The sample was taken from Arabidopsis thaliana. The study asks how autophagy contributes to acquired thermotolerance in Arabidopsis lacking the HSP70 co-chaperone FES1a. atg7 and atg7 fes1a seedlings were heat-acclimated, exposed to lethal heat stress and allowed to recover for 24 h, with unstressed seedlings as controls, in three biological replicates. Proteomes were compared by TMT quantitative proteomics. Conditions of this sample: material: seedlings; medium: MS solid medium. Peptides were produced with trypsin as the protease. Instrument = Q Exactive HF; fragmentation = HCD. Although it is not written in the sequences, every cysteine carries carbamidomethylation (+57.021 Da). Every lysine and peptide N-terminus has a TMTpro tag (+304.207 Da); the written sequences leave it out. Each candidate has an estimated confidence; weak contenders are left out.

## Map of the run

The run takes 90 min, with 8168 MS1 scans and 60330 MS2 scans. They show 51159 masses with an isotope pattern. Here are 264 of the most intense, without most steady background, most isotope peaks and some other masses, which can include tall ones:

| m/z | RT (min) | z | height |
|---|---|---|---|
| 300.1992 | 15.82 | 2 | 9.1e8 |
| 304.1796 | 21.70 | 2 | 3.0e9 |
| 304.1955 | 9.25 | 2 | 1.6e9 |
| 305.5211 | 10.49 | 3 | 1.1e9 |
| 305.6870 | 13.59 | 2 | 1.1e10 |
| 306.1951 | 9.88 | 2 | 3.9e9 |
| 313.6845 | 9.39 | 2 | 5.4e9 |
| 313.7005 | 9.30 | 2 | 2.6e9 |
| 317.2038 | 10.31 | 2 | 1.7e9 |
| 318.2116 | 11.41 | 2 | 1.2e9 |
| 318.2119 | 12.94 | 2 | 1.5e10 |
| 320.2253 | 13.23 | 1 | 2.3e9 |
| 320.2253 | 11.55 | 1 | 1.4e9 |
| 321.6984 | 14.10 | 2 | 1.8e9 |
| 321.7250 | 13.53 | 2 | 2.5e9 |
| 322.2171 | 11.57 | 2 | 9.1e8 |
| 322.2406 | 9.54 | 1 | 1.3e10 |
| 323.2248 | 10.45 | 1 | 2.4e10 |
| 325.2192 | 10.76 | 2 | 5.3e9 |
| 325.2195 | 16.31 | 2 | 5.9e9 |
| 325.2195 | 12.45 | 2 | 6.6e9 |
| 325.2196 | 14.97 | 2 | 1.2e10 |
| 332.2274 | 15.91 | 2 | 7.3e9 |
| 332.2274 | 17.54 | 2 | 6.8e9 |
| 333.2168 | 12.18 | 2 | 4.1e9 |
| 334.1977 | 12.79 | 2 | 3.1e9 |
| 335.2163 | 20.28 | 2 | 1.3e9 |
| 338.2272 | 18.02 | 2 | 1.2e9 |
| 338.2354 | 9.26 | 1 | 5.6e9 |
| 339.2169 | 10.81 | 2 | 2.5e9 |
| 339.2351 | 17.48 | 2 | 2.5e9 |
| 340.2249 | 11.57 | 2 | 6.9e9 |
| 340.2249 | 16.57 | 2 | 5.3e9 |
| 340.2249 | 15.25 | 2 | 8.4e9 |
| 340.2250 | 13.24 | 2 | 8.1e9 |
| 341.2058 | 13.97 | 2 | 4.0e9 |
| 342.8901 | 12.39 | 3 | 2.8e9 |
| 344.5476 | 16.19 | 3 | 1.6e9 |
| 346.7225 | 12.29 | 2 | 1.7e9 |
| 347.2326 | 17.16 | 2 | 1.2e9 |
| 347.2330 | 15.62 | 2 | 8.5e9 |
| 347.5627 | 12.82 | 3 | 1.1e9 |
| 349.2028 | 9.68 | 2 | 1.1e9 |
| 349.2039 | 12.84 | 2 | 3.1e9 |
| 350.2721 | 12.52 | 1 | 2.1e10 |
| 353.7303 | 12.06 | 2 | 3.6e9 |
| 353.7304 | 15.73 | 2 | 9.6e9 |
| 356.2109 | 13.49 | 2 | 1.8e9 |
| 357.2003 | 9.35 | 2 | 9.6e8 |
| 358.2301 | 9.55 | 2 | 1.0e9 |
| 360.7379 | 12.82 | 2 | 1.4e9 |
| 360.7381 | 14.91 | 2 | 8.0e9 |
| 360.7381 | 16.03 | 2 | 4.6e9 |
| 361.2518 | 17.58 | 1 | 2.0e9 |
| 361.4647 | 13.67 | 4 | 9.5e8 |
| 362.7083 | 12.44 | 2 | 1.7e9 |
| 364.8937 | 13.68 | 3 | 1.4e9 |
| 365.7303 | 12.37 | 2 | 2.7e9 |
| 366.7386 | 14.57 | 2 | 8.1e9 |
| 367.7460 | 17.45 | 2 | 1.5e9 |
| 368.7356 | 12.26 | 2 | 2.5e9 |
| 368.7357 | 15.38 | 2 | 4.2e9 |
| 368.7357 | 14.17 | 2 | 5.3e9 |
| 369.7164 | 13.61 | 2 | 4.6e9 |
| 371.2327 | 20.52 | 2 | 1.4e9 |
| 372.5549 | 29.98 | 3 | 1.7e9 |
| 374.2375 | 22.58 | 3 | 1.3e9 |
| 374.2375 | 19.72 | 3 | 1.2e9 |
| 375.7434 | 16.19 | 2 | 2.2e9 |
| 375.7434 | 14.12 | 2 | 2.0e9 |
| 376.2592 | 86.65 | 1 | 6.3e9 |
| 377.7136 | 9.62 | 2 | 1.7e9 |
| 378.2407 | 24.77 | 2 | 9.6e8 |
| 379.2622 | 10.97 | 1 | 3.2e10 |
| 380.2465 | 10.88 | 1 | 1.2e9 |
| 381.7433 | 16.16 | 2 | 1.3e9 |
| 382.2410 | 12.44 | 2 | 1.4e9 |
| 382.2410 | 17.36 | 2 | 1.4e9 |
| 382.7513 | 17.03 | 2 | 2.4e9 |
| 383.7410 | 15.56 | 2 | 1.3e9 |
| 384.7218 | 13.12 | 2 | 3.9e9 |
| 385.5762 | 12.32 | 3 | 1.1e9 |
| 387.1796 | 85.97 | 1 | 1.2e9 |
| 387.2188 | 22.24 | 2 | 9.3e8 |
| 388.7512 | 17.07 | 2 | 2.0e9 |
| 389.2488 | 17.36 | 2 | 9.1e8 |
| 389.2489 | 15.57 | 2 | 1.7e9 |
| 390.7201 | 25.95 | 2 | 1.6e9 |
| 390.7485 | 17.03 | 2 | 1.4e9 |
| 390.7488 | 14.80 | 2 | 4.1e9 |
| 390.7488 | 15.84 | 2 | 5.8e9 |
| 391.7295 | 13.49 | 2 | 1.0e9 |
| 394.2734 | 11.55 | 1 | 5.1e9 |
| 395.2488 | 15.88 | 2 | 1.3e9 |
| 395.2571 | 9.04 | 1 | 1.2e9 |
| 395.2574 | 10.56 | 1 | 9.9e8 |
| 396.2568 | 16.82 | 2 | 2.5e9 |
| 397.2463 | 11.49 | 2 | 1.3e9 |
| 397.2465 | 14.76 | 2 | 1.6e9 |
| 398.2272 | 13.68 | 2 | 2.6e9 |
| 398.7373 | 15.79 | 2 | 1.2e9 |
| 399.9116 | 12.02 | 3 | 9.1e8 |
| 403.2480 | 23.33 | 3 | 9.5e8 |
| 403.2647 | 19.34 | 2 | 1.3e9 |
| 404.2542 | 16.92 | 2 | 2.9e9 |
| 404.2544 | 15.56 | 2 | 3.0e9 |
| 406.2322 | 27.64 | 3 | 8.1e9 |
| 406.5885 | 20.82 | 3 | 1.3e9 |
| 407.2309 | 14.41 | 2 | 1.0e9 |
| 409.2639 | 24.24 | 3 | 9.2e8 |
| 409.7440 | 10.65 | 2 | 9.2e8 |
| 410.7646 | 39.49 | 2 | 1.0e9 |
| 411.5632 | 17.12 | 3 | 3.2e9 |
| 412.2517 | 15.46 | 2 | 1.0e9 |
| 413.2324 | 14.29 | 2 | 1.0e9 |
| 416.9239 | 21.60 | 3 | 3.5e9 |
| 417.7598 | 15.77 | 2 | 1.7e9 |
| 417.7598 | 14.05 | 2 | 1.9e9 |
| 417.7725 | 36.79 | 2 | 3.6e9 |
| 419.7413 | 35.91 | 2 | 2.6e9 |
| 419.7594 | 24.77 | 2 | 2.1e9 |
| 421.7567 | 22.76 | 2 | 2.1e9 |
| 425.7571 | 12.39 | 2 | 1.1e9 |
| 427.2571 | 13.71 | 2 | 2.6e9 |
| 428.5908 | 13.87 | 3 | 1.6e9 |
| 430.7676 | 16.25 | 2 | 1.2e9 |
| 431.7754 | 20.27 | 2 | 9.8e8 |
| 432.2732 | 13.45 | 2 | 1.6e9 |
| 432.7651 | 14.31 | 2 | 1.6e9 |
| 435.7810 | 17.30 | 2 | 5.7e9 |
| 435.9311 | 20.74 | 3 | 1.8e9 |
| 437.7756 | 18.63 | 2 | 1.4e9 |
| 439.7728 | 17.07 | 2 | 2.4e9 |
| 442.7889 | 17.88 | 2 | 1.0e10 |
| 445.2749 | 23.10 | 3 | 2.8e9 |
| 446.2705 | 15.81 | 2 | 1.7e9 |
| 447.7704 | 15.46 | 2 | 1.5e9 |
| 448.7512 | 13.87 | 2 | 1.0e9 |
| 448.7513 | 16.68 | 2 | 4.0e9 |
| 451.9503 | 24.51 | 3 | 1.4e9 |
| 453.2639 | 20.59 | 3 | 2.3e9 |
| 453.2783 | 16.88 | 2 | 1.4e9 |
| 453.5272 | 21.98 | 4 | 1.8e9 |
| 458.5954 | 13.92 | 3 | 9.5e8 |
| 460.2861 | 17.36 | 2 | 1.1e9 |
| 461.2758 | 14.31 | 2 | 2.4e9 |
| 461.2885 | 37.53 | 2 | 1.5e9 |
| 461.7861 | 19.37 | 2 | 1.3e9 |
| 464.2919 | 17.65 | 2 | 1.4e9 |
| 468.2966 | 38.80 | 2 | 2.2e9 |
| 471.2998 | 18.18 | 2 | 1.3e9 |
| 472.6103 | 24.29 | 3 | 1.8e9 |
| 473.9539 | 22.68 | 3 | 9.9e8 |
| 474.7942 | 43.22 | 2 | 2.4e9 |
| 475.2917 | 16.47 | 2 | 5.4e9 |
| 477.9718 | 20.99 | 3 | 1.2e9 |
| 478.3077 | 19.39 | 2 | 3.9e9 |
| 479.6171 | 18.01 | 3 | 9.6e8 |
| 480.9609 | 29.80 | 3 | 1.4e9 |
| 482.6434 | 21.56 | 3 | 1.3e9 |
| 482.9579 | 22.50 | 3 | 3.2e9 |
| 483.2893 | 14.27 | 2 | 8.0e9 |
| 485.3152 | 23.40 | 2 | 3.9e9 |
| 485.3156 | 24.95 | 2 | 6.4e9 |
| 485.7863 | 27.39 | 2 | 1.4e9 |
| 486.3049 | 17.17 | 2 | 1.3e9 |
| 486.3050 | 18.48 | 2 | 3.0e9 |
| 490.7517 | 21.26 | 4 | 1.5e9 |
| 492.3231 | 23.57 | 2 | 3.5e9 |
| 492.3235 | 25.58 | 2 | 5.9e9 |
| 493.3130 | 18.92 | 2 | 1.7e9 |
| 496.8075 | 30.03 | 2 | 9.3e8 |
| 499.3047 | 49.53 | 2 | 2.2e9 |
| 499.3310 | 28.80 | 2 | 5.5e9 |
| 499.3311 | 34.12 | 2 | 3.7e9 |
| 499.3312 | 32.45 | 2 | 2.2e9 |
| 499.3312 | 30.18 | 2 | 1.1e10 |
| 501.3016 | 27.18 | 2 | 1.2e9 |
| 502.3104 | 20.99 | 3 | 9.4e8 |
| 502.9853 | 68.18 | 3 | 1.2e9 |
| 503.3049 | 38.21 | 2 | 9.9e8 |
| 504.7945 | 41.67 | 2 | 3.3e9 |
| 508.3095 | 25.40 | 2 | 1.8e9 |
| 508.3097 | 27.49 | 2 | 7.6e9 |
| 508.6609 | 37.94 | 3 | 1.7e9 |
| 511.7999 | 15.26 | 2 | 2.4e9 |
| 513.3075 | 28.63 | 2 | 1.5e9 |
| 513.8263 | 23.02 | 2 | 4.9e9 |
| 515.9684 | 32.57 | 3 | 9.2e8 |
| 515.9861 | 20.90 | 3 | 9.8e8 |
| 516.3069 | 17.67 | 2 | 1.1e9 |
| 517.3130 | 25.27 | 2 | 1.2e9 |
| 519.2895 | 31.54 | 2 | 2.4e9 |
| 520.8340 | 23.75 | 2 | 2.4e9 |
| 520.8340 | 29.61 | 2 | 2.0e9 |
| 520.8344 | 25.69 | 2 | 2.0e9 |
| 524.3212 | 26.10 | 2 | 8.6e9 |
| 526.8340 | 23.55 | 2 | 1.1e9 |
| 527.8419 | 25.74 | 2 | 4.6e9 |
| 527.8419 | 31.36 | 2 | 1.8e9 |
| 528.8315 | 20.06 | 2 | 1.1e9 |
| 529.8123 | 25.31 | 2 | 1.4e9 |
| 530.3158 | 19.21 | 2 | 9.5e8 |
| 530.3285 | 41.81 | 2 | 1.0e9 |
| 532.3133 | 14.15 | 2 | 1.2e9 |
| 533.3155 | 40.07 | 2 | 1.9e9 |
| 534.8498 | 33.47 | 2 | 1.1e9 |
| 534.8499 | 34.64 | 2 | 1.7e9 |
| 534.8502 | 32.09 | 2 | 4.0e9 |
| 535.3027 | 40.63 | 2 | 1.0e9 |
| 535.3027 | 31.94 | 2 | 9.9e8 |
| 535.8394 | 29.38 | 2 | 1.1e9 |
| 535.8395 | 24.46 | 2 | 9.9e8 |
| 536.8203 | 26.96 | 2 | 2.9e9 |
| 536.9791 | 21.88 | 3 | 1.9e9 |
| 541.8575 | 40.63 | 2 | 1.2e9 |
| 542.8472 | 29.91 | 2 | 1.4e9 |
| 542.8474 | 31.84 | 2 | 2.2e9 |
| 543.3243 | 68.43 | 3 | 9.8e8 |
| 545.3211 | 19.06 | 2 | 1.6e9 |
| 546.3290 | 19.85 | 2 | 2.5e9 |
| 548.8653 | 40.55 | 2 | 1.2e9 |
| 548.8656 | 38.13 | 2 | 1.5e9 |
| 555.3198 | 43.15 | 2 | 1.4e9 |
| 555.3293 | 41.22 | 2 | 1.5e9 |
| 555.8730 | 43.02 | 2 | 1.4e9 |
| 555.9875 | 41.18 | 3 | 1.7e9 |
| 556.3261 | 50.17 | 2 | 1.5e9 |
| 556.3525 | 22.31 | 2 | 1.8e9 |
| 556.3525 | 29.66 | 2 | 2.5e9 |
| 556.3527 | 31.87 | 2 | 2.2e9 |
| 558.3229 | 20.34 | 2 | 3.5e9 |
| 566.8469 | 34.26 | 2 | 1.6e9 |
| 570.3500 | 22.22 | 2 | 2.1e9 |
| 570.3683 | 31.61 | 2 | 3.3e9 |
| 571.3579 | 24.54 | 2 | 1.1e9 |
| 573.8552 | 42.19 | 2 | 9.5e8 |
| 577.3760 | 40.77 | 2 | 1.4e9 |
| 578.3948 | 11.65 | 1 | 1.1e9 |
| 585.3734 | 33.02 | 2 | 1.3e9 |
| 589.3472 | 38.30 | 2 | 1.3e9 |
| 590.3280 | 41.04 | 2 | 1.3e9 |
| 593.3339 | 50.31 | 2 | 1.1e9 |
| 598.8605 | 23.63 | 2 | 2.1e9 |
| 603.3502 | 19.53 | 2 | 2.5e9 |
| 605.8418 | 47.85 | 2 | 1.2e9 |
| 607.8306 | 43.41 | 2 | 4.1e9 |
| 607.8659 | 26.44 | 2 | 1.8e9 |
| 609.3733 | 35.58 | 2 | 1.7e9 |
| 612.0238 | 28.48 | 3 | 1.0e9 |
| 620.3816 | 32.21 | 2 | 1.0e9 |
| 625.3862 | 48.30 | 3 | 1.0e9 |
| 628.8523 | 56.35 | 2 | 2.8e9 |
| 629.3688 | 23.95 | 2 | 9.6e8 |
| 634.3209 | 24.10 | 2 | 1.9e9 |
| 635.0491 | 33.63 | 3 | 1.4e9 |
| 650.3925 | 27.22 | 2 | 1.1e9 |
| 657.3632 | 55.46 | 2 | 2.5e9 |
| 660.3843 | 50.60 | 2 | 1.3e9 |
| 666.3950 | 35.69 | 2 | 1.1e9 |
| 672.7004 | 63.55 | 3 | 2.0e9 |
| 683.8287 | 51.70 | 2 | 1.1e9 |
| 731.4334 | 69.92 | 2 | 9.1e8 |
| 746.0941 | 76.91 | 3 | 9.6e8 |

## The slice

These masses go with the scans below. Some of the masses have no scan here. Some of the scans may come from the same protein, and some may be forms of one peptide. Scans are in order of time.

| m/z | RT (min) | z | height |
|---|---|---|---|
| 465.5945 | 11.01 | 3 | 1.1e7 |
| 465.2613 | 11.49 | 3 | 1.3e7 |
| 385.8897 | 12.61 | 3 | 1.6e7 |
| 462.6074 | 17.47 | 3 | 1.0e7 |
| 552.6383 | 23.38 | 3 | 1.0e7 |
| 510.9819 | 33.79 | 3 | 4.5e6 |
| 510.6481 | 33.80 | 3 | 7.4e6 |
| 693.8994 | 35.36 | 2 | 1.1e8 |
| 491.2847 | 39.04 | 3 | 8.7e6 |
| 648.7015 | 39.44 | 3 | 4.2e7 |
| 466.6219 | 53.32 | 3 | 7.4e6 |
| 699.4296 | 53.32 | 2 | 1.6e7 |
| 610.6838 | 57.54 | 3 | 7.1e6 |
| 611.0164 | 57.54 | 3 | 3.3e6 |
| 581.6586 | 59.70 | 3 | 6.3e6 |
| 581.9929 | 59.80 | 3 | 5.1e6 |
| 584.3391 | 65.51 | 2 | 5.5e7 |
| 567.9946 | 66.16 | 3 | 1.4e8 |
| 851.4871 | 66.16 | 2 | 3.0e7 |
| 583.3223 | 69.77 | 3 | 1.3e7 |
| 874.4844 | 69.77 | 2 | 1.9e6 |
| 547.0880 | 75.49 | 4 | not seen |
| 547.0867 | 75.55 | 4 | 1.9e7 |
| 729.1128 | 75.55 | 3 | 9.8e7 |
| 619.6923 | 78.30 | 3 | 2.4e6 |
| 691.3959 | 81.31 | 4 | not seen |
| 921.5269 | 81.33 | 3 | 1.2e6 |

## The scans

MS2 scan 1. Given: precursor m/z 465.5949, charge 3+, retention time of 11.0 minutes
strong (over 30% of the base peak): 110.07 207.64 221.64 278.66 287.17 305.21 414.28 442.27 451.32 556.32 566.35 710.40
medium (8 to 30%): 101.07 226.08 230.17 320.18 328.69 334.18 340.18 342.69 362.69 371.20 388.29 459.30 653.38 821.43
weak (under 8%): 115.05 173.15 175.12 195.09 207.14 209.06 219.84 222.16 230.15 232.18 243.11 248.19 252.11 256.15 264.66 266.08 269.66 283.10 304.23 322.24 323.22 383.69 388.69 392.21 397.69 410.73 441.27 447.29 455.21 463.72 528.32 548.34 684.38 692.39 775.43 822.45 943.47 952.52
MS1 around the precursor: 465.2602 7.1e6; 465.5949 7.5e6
Rank 1: HNQGSDK selected as M+1 (prob. 0.80)
Explained peaks: 451.32 [y1], 566.35 [y2], 653.38 [y3], 710.40 [y4], 442.27 [b1], 221.64 [b1(2+)], 556.32 [b2], 278.66 [b2(2+)], 684.38 [b3], 342.69 [b3(2+)], 371.20 [b4(2+)], 548.34 [y2-18], 692.39 [y4-18], 821.43 [y5-17], 410.73 [y5-18(2+)], 269.66 [b2-18(2+)], 334.18 [b3-17(2+)], 362.69 [b4-17(2+)], 463.72 [b6-17(2+)], 414.28 [a1], 528.32 [a2], 243.11 [int(NQ)], 101.07 [immonium Q], 110.07 [immonium H], 305.21 [intact tag]

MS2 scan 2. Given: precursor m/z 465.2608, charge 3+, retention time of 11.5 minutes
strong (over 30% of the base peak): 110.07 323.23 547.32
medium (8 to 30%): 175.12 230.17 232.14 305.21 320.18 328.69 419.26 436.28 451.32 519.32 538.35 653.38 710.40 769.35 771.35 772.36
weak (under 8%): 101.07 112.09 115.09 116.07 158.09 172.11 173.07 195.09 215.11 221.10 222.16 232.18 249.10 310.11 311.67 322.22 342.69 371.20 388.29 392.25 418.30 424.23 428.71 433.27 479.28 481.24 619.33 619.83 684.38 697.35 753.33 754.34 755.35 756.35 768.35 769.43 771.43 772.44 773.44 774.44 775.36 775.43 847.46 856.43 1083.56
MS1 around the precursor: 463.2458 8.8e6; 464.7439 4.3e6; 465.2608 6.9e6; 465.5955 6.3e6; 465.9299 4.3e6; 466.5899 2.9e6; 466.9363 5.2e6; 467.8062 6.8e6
Rank 1: NQHGDSK (prob. 0.99)
Explained peaks: 451.32 [y1], 538.35 [y2], 653.38 [y3], 710.40 [y4], 847.46 [y5], 424.23 [y5(2+)], 419.26 [b1], 547.32 [b2], 684.38 [b3], 342.69 [b3(2+)], 371.20 [b4(2+)], 856.43 [b5], 428.71 [b5(2+)], 519.32 [a2], 195.09 [int(HG)], 310.11 [int(HGD)], 101.07 [immonium Q], 110.07 [immonium H], 305.21 [intact tag]

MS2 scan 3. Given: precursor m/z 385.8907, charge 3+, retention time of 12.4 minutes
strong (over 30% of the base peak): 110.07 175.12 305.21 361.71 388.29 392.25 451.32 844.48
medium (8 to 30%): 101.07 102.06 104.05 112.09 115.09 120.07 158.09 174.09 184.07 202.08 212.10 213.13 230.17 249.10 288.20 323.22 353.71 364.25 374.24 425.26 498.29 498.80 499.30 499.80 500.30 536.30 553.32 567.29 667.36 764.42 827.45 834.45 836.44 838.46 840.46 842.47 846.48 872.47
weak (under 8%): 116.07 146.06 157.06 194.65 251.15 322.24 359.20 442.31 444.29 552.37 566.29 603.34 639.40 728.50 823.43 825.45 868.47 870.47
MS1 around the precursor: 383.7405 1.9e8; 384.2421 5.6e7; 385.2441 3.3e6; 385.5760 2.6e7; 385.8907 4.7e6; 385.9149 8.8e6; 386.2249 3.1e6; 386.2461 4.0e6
Rank 1: SPNQHIR (prob. 0.99)
Explained peaks: 175.12 [y1], 288.20 [y2], 425.26 [y3], 213.13 [y3(2+)], 553.32 [y4], 667.36 [y5], 764.42 [y6], 392.25 [b1], 603.34 [b3], 158.09 [y1-17], 536.30 [y4-17], 364.25 [a1], 101.07 [immonium Q], 110.07 [immonium H], 112.09 [immonium R-17], 305.21 [intact tag]

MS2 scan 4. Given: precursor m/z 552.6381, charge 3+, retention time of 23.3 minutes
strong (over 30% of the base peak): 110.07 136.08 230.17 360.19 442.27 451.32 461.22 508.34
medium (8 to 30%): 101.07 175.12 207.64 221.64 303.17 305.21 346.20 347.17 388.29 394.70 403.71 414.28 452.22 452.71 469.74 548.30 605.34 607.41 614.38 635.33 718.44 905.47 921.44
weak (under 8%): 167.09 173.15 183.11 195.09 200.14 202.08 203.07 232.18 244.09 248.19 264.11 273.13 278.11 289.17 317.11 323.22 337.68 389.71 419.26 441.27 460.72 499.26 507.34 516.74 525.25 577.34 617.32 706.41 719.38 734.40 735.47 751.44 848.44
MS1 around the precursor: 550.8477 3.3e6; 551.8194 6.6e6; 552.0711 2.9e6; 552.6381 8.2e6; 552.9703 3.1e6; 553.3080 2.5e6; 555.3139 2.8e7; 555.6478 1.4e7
Rank 1: HYNSDQVGK (prob. 0.99)
Explained peaks: 451.32 [y1], 508.34 [y2], 607.41 [y3], 735.47 [y4], 442.27 [b1], 221.64 [b1(2+)], 605.34 [b2], 303.17 [b2(2+)], 719.38 [b3], 360.19 [b3(2+)], 403.71 [b4(2+)], 921.44 [b5], 461.22 [b5(2+)], 525.25 [b6(2+)], 718.44 [y4-17], 394.70 [b4-18(2+)], 452.22 [b5-18(2+)], 452.71 [b5-17(2+)], 516.74 [b6-17(2+)], 414.28 [a1], 577.34 [a2], 202.08 [int(NS)], 203.07 [int(SD)], 244.09 [int(DQ)], 278.11 [int(YN)], 317.11 [int(NSD)], 101.07 [immonium Q], 110.07 [immonium H], 136.08 [immonium Y], 305.21 [intact tag]

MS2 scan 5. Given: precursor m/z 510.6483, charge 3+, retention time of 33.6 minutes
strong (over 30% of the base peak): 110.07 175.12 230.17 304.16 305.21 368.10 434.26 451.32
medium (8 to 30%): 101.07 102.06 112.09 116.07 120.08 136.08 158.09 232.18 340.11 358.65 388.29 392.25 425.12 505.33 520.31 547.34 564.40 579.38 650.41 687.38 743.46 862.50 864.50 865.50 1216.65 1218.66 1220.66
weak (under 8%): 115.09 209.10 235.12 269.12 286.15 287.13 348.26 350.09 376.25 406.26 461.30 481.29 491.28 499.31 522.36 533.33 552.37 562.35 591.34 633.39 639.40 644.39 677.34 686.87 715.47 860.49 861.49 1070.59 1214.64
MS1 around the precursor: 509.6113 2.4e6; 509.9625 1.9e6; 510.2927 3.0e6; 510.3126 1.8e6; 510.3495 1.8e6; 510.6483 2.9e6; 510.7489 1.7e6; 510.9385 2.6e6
Rank 1: EIPVHAQK (prob. 0.99)
Explained peaks: 451.32 [y1], 579.38 [y2], 650.41 [y3], 434.26 [b1], 547.34 [b2], 644.39 [b3], 743.46 [b4], 562.35 [y2-17], 633.39 [y3-17], 406.26 [a1], 715.47 [a4], 101.07 [immonium Q], 102.06 [immonium E], 110.07 [immonium H], 305.21 [intact tag]

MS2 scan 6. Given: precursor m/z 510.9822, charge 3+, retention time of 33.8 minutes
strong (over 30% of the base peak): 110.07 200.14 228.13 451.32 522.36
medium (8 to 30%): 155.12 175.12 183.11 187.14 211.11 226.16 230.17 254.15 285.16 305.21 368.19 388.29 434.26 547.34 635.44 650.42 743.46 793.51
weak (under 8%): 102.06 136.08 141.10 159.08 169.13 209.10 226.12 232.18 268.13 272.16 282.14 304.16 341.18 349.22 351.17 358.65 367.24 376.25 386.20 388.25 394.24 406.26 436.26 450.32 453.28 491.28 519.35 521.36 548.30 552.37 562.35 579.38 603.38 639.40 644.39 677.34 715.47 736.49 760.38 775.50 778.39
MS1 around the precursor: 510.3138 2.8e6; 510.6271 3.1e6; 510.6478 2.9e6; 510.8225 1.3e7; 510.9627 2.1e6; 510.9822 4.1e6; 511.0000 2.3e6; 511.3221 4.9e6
Rank 1: EIPVHAQK selected as M+1 (prob. 0.99)
Explained peaks: 451.32 [y1], 579.38 [y2], 650.42 [y3], 394.24 [y4(2+)], 434.26 [b1], 547.34 [b2], 644.39 [b3], 743.46 [b4], 562.35 [y2-17], 406.26 [a1], 519.35 [a2], 715.47 [a4], 102.06 [immonium E], 110.07 [immonium H], 305.21 [intact tag]

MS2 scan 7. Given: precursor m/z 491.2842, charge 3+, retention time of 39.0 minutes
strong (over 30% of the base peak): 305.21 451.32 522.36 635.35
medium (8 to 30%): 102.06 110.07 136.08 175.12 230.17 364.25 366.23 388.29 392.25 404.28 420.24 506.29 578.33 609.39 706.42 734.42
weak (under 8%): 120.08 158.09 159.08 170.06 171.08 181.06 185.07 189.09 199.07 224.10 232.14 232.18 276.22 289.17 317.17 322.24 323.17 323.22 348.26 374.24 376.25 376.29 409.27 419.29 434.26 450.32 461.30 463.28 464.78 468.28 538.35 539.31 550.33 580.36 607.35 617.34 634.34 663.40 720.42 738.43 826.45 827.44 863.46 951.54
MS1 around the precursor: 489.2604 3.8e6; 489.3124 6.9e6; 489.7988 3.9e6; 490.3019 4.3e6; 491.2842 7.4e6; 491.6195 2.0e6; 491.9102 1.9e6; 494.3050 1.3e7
Rank 1: SWGVESAK (prob. 0.99)
Explained peaks: 451.32 [y1], 522.36 [y2], 609.39 [y3], 738.43 [y4], 392.25 [b1], 578.33 [b2], 635.35 [b3], 734.42 [b4], 863.46 [b5], 720.42 [y4-18], 617.34 [b3-18], 364.25 [a1], 550.33 [a2], 607.35 [a3], 706.42 [a4], 159.08 [int(SA)], 102.06 [immonium E], 305.21 [intact tag]

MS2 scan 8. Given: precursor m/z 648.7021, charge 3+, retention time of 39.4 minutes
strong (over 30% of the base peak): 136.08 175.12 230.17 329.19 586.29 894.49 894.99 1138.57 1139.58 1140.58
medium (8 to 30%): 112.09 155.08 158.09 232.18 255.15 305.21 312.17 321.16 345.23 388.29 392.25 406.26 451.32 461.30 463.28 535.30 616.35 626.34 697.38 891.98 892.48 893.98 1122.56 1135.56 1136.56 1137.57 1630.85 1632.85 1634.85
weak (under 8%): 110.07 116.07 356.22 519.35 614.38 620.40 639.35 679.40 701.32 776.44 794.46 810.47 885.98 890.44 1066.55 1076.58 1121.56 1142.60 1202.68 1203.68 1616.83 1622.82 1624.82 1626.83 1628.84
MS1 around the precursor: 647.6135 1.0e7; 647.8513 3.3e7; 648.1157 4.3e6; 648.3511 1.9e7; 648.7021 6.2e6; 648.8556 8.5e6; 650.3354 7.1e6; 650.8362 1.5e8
Rank 1: SAYAIKDGAEGPR selected as M+1 (prob. 0.99)
Explained peaks: 175.12 [y1], 329.19 [y3], 586.29 [y6], 701.32 [y7], 392.25 [b1], 463.28 [b2], 626.34 [b3], 697.38 [b4], 810.47 [b5], 679.40 [b7(2+)], 158.09 [y1-17], 255.15 [y2-17], 312.17 [y3-17], 112.09 [immonium R-17], 136.08 [immonium Y], 305.21 [intact tag]

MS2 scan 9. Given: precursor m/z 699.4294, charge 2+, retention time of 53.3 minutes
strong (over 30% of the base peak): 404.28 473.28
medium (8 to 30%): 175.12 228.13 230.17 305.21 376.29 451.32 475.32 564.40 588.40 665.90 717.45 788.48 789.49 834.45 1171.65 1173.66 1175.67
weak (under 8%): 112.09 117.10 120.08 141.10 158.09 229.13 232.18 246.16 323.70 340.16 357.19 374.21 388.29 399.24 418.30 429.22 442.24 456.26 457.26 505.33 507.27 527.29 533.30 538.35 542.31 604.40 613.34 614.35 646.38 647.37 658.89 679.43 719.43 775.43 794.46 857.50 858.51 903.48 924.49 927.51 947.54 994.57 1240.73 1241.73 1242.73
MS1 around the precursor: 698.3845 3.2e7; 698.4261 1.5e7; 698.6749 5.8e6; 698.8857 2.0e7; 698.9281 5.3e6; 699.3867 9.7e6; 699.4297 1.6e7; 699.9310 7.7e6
Rank 1: VTVDDIK (prob. 0.99)
Explained peaks: 451.32 [y1], 564.40 [y2], 679.43 [y3], 794.46 [y4], 994.57 [y6], 404.28 [b1], 505.33 [b2], 604.40 [b3], 719.43 [b4], 834.45 [b5], 947.54 [b6], 376.29 [a1], 305.21 [intact tag]

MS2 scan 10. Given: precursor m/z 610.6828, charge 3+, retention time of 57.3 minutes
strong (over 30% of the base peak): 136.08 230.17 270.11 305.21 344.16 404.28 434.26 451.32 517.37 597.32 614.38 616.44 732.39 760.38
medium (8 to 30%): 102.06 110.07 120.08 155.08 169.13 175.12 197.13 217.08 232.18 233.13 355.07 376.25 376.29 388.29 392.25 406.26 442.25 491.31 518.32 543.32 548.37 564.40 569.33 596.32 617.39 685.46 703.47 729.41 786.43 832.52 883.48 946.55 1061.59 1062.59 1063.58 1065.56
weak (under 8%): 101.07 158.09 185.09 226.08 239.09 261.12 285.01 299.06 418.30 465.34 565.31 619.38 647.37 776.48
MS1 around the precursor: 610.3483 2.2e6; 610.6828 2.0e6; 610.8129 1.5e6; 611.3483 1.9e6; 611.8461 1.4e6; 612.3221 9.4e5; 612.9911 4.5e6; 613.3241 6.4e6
Rank 1: VIVSENPGDYK selected as M+1 (prob. 0.99)
Explained peaks: 451.32 [y1], 614.38 [y2], 729.41 [y3], 786.43 [y4], 883.48 [y5], 442.25 [y5(2+)], 404.28 [b1], 517.37 [b2], 616.44 [b3], 703.47 [b4], 832.52 [b5], 946.55 [b6], 685.46 [b4-18], 376.29 [a1], 270.11 [int(PGD)], 102.06 [immonium E], 136.08 [immonium Y], 305.21 [intact tag]

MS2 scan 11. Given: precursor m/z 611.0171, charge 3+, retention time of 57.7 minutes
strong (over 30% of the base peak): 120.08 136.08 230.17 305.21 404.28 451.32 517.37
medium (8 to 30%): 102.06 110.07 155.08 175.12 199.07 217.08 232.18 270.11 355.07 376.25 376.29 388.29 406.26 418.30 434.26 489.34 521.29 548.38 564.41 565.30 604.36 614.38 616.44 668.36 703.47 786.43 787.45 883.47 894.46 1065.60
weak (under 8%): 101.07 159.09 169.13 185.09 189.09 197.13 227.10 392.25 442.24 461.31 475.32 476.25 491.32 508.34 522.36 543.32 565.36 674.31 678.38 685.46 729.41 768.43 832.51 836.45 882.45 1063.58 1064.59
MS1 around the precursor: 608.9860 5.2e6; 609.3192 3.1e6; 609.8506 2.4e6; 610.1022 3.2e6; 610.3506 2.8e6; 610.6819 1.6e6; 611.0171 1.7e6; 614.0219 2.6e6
Rank 1: VIVSENPGDYK selected as M+2 (prob. 0.98)
Explained peaks: 451.32 [y1], 614.38 [y2], 729.41 [y3], 786.43 [y4], 442.24 [y5(2+)], 404.28 [b1], 517.37 [b2], 616.44 [b3], 703.47 [b4], 832.51 [b5], 768.43 [y4-18], 685.46 [b4-18], 376.29 [a1], 270.11 [int(PGD)], 102.06 [immonium E], 136.08 [immonium Y], 305.21 [intact tag]

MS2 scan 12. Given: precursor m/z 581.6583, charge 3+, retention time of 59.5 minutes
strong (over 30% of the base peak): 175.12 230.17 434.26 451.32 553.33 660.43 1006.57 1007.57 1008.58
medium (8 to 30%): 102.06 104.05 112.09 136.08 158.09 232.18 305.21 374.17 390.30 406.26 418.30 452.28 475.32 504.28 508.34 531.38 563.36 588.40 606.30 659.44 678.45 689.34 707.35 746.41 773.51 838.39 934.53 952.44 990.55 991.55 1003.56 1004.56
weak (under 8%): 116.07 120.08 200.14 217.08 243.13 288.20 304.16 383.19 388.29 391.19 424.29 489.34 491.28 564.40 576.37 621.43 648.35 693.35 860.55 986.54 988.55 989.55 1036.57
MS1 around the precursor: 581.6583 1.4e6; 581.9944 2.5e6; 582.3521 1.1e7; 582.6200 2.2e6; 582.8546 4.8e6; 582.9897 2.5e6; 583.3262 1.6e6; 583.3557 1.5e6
Rank 1: ADDTMNLGGIK (prob. 0.99)
Explained peaks: 451.32 [y1], 564.40 [y2], 621.43 [y3], 678.45 [y4], 491.28 [b2], 606.30 [b3], 707.35 [b4], 838.39 [b5], 952.44 [b6], 689.34 [b4-18], 104.05 [immonium M], 305.21 [intact tag]

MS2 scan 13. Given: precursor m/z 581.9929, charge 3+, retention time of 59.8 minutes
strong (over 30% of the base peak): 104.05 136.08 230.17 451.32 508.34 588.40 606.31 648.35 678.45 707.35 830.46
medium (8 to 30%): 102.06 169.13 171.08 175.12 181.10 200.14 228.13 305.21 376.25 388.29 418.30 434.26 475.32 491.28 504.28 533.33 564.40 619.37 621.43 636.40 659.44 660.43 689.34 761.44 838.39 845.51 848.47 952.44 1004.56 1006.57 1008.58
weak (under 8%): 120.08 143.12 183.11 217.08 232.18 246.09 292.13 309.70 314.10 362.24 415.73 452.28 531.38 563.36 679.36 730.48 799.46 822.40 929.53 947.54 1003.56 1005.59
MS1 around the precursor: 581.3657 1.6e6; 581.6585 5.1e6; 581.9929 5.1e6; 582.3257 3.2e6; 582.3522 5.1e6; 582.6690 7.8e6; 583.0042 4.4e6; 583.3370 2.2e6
Rank 1: ADDTMNLGGIK selected as M+1 (prob. 0.99)
Explained peaks: 451.32 [y1], 564.40 [y2], 621.43 [y3], 678.45 [y4], 376.25 [b1], 491.28 [b2], 606.31 [b3], 707.35 [b4], 838.39 [b5], 952.44 [b6], 689.34 [b4-18], 679.36 [a4], 228.13 [int(LGG)], 104.05 [immonium M], 305.21 [intact tag]

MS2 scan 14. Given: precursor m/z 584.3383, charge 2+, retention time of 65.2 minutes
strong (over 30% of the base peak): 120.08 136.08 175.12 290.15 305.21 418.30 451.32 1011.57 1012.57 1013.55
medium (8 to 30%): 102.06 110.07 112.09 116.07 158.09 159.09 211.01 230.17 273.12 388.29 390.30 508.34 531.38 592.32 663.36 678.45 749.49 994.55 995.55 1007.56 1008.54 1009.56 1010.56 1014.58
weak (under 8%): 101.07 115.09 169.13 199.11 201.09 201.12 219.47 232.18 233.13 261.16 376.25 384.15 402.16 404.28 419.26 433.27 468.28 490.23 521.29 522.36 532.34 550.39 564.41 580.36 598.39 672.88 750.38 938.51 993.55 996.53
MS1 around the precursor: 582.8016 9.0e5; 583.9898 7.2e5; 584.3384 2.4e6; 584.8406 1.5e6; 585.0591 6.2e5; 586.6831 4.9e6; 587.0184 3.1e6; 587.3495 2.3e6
Rank 1: LLFAEDR (prob. 0.99)
Explained peaks: 175.12 [y1], 290.15 [y2], 490.23 [y4], 750.38 [y6], 418.30 [b1], 531.38 [b2], 678.45 [b3], 749.49 [b4], 993.55 [b6], 158.09 [y1-17], 273.12 [y2-17], 402.16 [y3-17], 390.30 [a1], 102.06 [immonium E], 112.09 [immonium R-17], 120.08 [immonium F], 305.21 [intact tag], 994.55 [b6 M+1], 995.55 [b6 M+2]

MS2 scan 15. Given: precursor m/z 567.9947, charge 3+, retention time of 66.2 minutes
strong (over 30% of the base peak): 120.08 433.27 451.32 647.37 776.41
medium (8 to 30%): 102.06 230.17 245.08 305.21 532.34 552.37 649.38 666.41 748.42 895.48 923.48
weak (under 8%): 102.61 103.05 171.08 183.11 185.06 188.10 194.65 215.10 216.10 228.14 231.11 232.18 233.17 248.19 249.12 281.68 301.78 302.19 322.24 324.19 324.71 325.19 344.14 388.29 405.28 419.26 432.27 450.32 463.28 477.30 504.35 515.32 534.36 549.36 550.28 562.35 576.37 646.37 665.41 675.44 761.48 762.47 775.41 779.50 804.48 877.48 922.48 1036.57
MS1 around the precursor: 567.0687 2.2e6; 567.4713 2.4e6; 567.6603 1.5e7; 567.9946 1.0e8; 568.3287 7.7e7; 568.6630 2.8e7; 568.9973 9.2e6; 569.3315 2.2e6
Rank 1: QVDEFLNTK (prob. 0.99)
Explained peaks: 451.32 [y1], 552.37 [y2], 666.41 [y3], 779.50 [y4], 433.27 [b1], 532.34 [b2], 647.37 [b3], 776.41 [b4], 923.48 [b5], 1036.57 [b6], 534.36 [y2-18], 649.38 [y3-17], 324.71 [y3-18(2+)], 325.19 [y3-17(2+)], 761.48 [y4-18], 762.47 [y4-17], 515.32 [b2-17], 405.28 [a1], 504.35 [a2], 748.42 [a4], 895.48 [a5], 188.10 [int(NT-28)], 215.10 [int(VD)], 216.10 [int(NT)], 228.14 [int(LN)], 245.08 [int(DE)], 344.14 [int(VDE)], 102.06 [immonium E], 120.08 [immonium F], 305.21 [intact tag]

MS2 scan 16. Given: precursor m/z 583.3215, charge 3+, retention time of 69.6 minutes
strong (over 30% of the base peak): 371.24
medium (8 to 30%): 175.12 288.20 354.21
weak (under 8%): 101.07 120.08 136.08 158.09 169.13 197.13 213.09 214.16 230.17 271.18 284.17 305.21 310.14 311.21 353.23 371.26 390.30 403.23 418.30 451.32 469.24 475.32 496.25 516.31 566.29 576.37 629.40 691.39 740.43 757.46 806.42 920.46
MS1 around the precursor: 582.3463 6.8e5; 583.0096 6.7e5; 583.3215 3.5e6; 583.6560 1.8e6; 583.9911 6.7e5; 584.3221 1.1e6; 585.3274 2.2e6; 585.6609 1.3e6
Rank 1: LGTDDNAQLLDIR (prob. 0.99)
Explained peaks: 175.12 [y1], 288.20 [y2], 403.23 [y3], 516.31 [y4], 629.40 [y5], 757.46 [y6], 418.30 [b1], 475.32 [b2], 576.37 [b3], 691.39 [b4], 806.42 [b5], 920.46 [b6], 158.09 [y1-17], 271.18 [y2-17], 740.43 [y6-17], 390.30 [a1], 101.07 [immonium Q], 305.21 [intact tag]

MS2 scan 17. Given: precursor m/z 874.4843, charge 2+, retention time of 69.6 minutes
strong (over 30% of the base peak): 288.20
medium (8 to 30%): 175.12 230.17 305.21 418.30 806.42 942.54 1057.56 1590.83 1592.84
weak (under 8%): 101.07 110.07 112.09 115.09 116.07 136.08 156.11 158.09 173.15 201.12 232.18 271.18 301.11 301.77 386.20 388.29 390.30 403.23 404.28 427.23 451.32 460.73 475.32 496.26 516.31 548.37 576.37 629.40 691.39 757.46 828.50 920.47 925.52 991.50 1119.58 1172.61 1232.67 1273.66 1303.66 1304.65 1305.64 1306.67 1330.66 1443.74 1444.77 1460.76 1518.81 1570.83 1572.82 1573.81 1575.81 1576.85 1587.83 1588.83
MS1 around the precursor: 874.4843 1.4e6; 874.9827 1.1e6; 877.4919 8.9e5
The same neutral mass as scan 16, at another charge and at about the same time. The peaks in common include that scan's b5, b6, y1, y2, y3, y4, y5 and y6.
Rank 1: LGTDDNAQLLDIR (prob. 0.99)
Explained peaks: 175.12 [y1], 288.20 [y2], 403.23 [y3], 516.31 [y4], 629.40 [y5], 757.46 [y6], 828.50 [y7], 942.54 [y8], 1057.56 [y9], 1330.66 [y12], 418.30 [b1], 475.32 [b2], 576.37 [b3], 691.39 [b4], 806.42 [b5], 920.47 [b6], 991.50 [b7], 1460.76 [b11], 158.09 [y1-17], 271.18 [y2-17], 386.20 [y3-17], 925.52 [y8-17], 1443.74 [b11-17], 390.30 [a1], 548.37 [a3], 301.11 [int(DNA)], 427.23 [int(NAQL)], 101.07 [immonium Q], 112.09 [immonium R-17], 305.21 [intact tag]

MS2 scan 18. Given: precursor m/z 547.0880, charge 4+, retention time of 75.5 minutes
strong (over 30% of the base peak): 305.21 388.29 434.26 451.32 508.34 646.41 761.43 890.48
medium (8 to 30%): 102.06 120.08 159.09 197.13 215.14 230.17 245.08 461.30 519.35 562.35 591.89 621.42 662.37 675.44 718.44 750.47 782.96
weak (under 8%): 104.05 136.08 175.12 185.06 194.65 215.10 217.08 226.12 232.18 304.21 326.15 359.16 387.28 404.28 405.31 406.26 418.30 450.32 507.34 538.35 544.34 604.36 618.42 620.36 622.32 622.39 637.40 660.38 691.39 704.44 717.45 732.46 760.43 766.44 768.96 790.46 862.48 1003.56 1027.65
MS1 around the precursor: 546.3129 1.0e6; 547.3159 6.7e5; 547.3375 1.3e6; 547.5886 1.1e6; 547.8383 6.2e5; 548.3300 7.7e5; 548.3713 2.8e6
Rank 1: ELVDELKEIGK (prob. 0.99)
Explained peaks: 451.32 [y1], 508.34 [y2], 621.42 [y3], 750.47 [y4], 591.89 [y5(2+)], 434.26 [b1], 646.41 [b3], 761.43 [b4], 890.48 [b5], 1003.56 [b6], 718.44 [b7(2+)], 782.96 [b8(2+)], 732.46 [y4-18], 704.44 [y7-17(2+)], 406.26 [a1], 519.35 [a2], 618.42 [a3], 862.48 [a5], 215.10 [int(VD)], 217.08 [int(DE-28)], 245.08 [int(DE)], 544.34 [int(KE-18)], 562.35 [int(KE)], 675.44 [int(ELK)], 790.46 [int(DELK)], 102.06 [immonium E], 305.21 [intact tag]

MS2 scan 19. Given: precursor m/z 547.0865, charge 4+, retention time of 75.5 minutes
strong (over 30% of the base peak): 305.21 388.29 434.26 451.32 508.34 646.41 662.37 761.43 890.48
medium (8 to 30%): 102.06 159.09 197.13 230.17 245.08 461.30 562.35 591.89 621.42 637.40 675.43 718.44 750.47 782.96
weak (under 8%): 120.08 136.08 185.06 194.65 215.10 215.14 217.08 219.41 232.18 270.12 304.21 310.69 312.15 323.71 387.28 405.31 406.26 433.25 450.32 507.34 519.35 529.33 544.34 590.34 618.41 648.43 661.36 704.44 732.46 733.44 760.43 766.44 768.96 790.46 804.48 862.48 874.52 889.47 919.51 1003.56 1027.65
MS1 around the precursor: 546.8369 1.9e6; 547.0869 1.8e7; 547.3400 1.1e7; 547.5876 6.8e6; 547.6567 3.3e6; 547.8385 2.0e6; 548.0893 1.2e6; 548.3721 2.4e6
The same precursor as scan 18 and at about the same time. Shared peaks include scan 18's b6, b7(2+), b8(2+), y1, y2, y3, y4 and y5(2+).
Rank 1: ELVDELKEIGK (prob. 0.99)
Explained peaks: 451.32 [y1], 508.34 [y2], 621.42 [y3], 750.47 [y4], 591.89 [y5(2+)], 648.43 [y6(2+)], 434.26 [b1], 646.41 [b3], 761.43 [b4], 890.48 [b5], 1003.56 [b6], 718.44 [b7(2+)], 782.96 [b8(2+)], 732.46 [y4-18], 733.44 [y4-17], 704.44 [y7-17(2+)], 529.33 [b2-18], 406.26 [a1], 519.35 [a2], 618.41 [a3], 862.48 [a5], 215.10 [int(VD)], 217.08 [int(DE-28)], 245.08 [int(DE)], 544.34 [int(KE-18)], 562.35 [int(KE)], 675.43 [int(ELK)], 790.46 [int(DELK)], 804.48 [int(ELKE)], 102.06 [immonium E], 305.21 [intact tag]

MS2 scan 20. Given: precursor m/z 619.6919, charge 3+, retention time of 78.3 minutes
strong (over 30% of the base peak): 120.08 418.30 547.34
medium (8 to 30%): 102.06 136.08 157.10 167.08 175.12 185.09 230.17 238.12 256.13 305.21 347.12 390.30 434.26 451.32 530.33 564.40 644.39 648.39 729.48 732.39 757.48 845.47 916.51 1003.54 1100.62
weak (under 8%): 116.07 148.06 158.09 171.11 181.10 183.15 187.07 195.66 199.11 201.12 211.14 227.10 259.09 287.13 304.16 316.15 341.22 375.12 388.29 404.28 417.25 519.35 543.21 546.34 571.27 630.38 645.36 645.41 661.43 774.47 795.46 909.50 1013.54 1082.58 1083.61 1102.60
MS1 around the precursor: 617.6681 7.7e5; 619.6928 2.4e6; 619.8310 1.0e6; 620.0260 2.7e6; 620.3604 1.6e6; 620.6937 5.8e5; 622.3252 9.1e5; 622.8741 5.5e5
Rank 1: IEPIPSALSDIIER (prob. 0.99)
Explained peaks: 175.12 [y1], 304.16 [y2], 417.25 [y3], 530.33 [y4], 645.36 [y5], 732.39 [y6], 845.47 [y7], 916.51 [y8], 1003.54 [y9], 418.30 [b1], 547.34 [b2], 644.39 [b3], 757.48 [b4], 158.09 [y1-17], 287.13 [y2-17], 1082.58 [y10-18], 390.30 [a1], 519.35 [a2], 729.48 [a4], 157.10 [int(PS-28)], 167.08 [int(PS-18)], 183.15 [int(PI-28)], 185.09 [int(PS)], 199.11 [int(EP-28)], 201.12 [int(LS)], 211.14 [int(PI)], 227.10 [int(EP)], 238.12 [int(PSA-18)], 256.13 [int(PSA)], 316.15 [int(LSD)], 571.27 [int(PSALSD)], 102.06 [immonium E], 305.21 [intact tag]

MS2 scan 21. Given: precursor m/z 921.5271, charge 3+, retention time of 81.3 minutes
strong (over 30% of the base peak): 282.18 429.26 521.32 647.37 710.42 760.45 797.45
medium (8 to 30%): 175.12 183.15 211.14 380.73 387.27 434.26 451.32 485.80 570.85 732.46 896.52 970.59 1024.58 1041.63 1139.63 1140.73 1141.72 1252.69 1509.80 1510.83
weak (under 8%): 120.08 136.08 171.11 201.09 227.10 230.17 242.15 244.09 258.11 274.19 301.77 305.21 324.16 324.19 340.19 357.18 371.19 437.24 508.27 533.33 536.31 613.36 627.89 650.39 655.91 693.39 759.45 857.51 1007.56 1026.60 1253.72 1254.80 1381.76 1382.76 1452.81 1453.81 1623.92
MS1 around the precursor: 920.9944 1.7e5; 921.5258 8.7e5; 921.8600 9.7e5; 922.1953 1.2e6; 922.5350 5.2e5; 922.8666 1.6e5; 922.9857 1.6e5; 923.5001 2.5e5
Rank 1: EVNIPIAVLGAEIDQVSPPELVR (prob. 0.50); or EVNLPIAVLGAEIDQVSPPELVR (prob. 0.50)
Mass alone cannot separate the I and L versions.
Explained peaks for the leading candidate: 175.12 [y1], 274.19 [y2], 387.27 [y3], 613.36 [y5], 710.42 [y6], 797.45 [y7], 896.52 [y8], 1024.58 [y9], 1252.69 [y11], 1509.80 [y14], 434.26 [b1], 533.33 [b2], 647.37 [b3], 760.45 [b4], 857.51 [b5], 970.59 [b6], 1041.63 [b7], 693.39 [y6-17], 1007.56 [y9-17], 732.46 [a4], 171.11 [int(AV)], 183.15 [int(IP-28)], 201.09 [int(AE)], 211.14 [int(IP)], 227.10 [int(PE)], 242.15 [int(LGA)], 244.09 [int(DQ)], 258.11 [int(GAE)], 282.18 [int(PIA)], 324.16 [int(PPE)], 340.19 [int(PEL)], 357.18 [int(IDQ)], 371.19 [int(LGAE)], 437.24 [int(PPEL)], 536.31 [int(PPELV)], 305.21 [intact tag]

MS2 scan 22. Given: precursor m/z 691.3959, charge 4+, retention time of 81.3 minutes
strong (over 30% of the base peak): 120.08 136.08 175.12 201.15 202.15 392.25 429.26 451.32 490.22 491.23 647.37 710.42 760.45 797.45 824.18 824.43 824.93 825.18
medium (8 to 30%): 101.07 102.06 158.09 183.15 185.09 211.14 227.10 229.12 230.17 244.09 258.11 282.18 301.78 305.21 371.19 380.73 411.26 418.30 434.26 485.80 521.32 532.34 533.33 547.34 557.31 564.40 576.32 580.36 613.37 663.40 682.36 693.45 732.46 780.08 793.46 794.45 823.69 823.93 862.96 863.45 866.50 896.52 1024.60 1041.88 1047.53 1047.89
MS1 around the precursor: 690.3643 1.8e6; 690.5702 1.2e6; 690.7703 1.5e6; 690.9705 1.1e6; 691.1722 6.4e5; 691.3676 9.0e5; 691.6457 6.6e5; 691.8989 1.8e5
Rank 1: EVNIPIAVLGAEIDQVSPPELVR (prob. 0.45); or EVNLPIAVLGAEIDQVSPPELVR (prob. 0.45)
Mass alone cannot separate the I and L versions.
Explained peaks for the leading candidate: 175.12 [y1], 613.37 [y5], 710.42 [y6], 797.45 [y7], 896.52 [y8], 434.26 [b1], 533.33 [b2], 647.37 [b3], 760.45 [b4], 158.09 [y1-17], 682.36 [y12-18(2+)], 732.46 [a4], 258.11 [int(GAE)], 282.18 [int(PIA)], 371.19 [int(LGAE)], 101.07 [immonium Q], 102.06 [immonium E], 305.21 [intact tag]

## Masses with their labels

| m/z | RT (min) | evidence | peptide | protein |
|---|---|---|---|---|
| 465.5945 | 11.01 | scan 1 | HNQGSDK selected as M+1 (uncertain) | - |
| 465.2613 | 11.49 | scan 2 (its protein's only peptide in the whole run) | NQHGDSK | CAD1 (rests on one peptide) |
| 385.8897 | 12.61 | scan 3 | SPNQHIR | F10B6.11 (Q9LQV9) |
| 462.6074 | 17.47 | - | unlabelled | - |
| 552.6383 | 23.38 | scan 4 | HYNSDQVGK | F10B6.11 (Q9LQV9) |
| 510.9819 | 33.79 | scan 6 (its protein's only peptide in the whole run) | EIPVHAQK selected as M+1 | SCAMP4 (rests on one peptide) |
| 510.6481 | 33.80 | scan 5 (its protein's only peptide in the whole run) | EIPVHAQK | SCAMP4 (rests on one peptide) |
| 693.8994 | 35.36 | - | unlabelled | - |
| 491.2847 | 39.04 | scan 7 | SWGVESAK | STR4 |
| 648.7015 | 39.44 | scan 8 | SAYAIKDGAEGPR selected as M+1 | STR4 |
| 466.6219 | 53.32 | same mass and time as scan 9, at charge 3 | VTVDDIK | Dienelactone hydrolase domain-containing protein (A0A178VJ10) |
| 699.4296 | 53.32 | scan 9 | VTVDDIK | Dienelactone hydrolase domain-containing protein (A0A178VJ10) |
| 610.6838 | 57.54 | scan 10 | VIVSENPGDYK selected as M+1 | F10B6.11 (Q9LQV9) |
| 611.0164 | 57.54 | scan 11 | VIVSENPGDYK selected as M+2 | F10B6.11 (Q9LQV9) |
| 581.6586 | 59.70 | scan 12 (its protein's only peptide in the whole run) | ADDTMNLGGIK | AAE17 (or a close relative) (rests on one peptide) |
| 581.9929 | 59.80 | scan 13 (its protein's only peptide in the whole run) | ADDTMNLGGIK selected as M+1 | AAE17 (or a close relative) (rests on one peptide) |
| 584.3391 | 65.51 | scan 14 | LLFAEDR | STR4 |
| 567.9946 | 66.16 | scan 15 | QVDEFLNTK | STR4 |
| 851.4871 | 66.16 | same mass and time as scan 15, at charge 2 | QVDEFLNTK | STR4 |
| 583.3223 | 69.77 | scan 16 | LGTDDNAQLLDIR | STR4 |
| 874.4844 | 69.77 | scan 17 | LGTDDNAQLLDIR | STR4 |
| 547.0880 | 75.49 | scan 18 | ELVDELKEIGK | STR4 |
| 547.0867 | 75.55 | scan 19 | ELVDELKEIGK | STR4 |
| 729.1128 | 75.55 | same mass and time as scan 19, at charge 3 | ELVDELKEIGK | STR4 |
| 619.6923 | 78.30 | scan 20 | IEPIPSALSDIIER | F10B6.11 (Q9LQV9) |
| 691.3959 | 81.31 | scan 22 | EVNIPIAVLGAEIDQVSPPELVR (I or L uncertain) | Dienelactone hydrolase domain-containing protein (A0A178VJ10) |
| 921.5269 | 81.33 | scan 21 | EVNIPIAVLGAEIDQVSPPELVR (I or L uncertain) | Dienelactone hydrolase domain-containing protein (A0A178VJ10) |

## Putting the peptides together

- Scans 3, 4, 10, 11 and 20: 4 peptides of F10B6.11 (Q9LQV9). These scans cover residues 112-120, 357-370, 423-433 and 489-495 of its 625 residues.
- Scans 7, 8, 14, 15, 16, 17, 18 and 19: 6 peptides of Rhodanese-like domain-containing protein 4, chloroplastic (STR4, Q9M158). These scans cover residues 129-136, 142-154, 227-239, 317-323, 329-337 and 342-352 of its 466 residues.
- Scans 9, 21 and 22: 2 peptides of Dienelactone hydrolase domain-containing protein (AXX17_At3g25100, A0A178VJ10). These scans cover residues 185-214 of its 271 residues.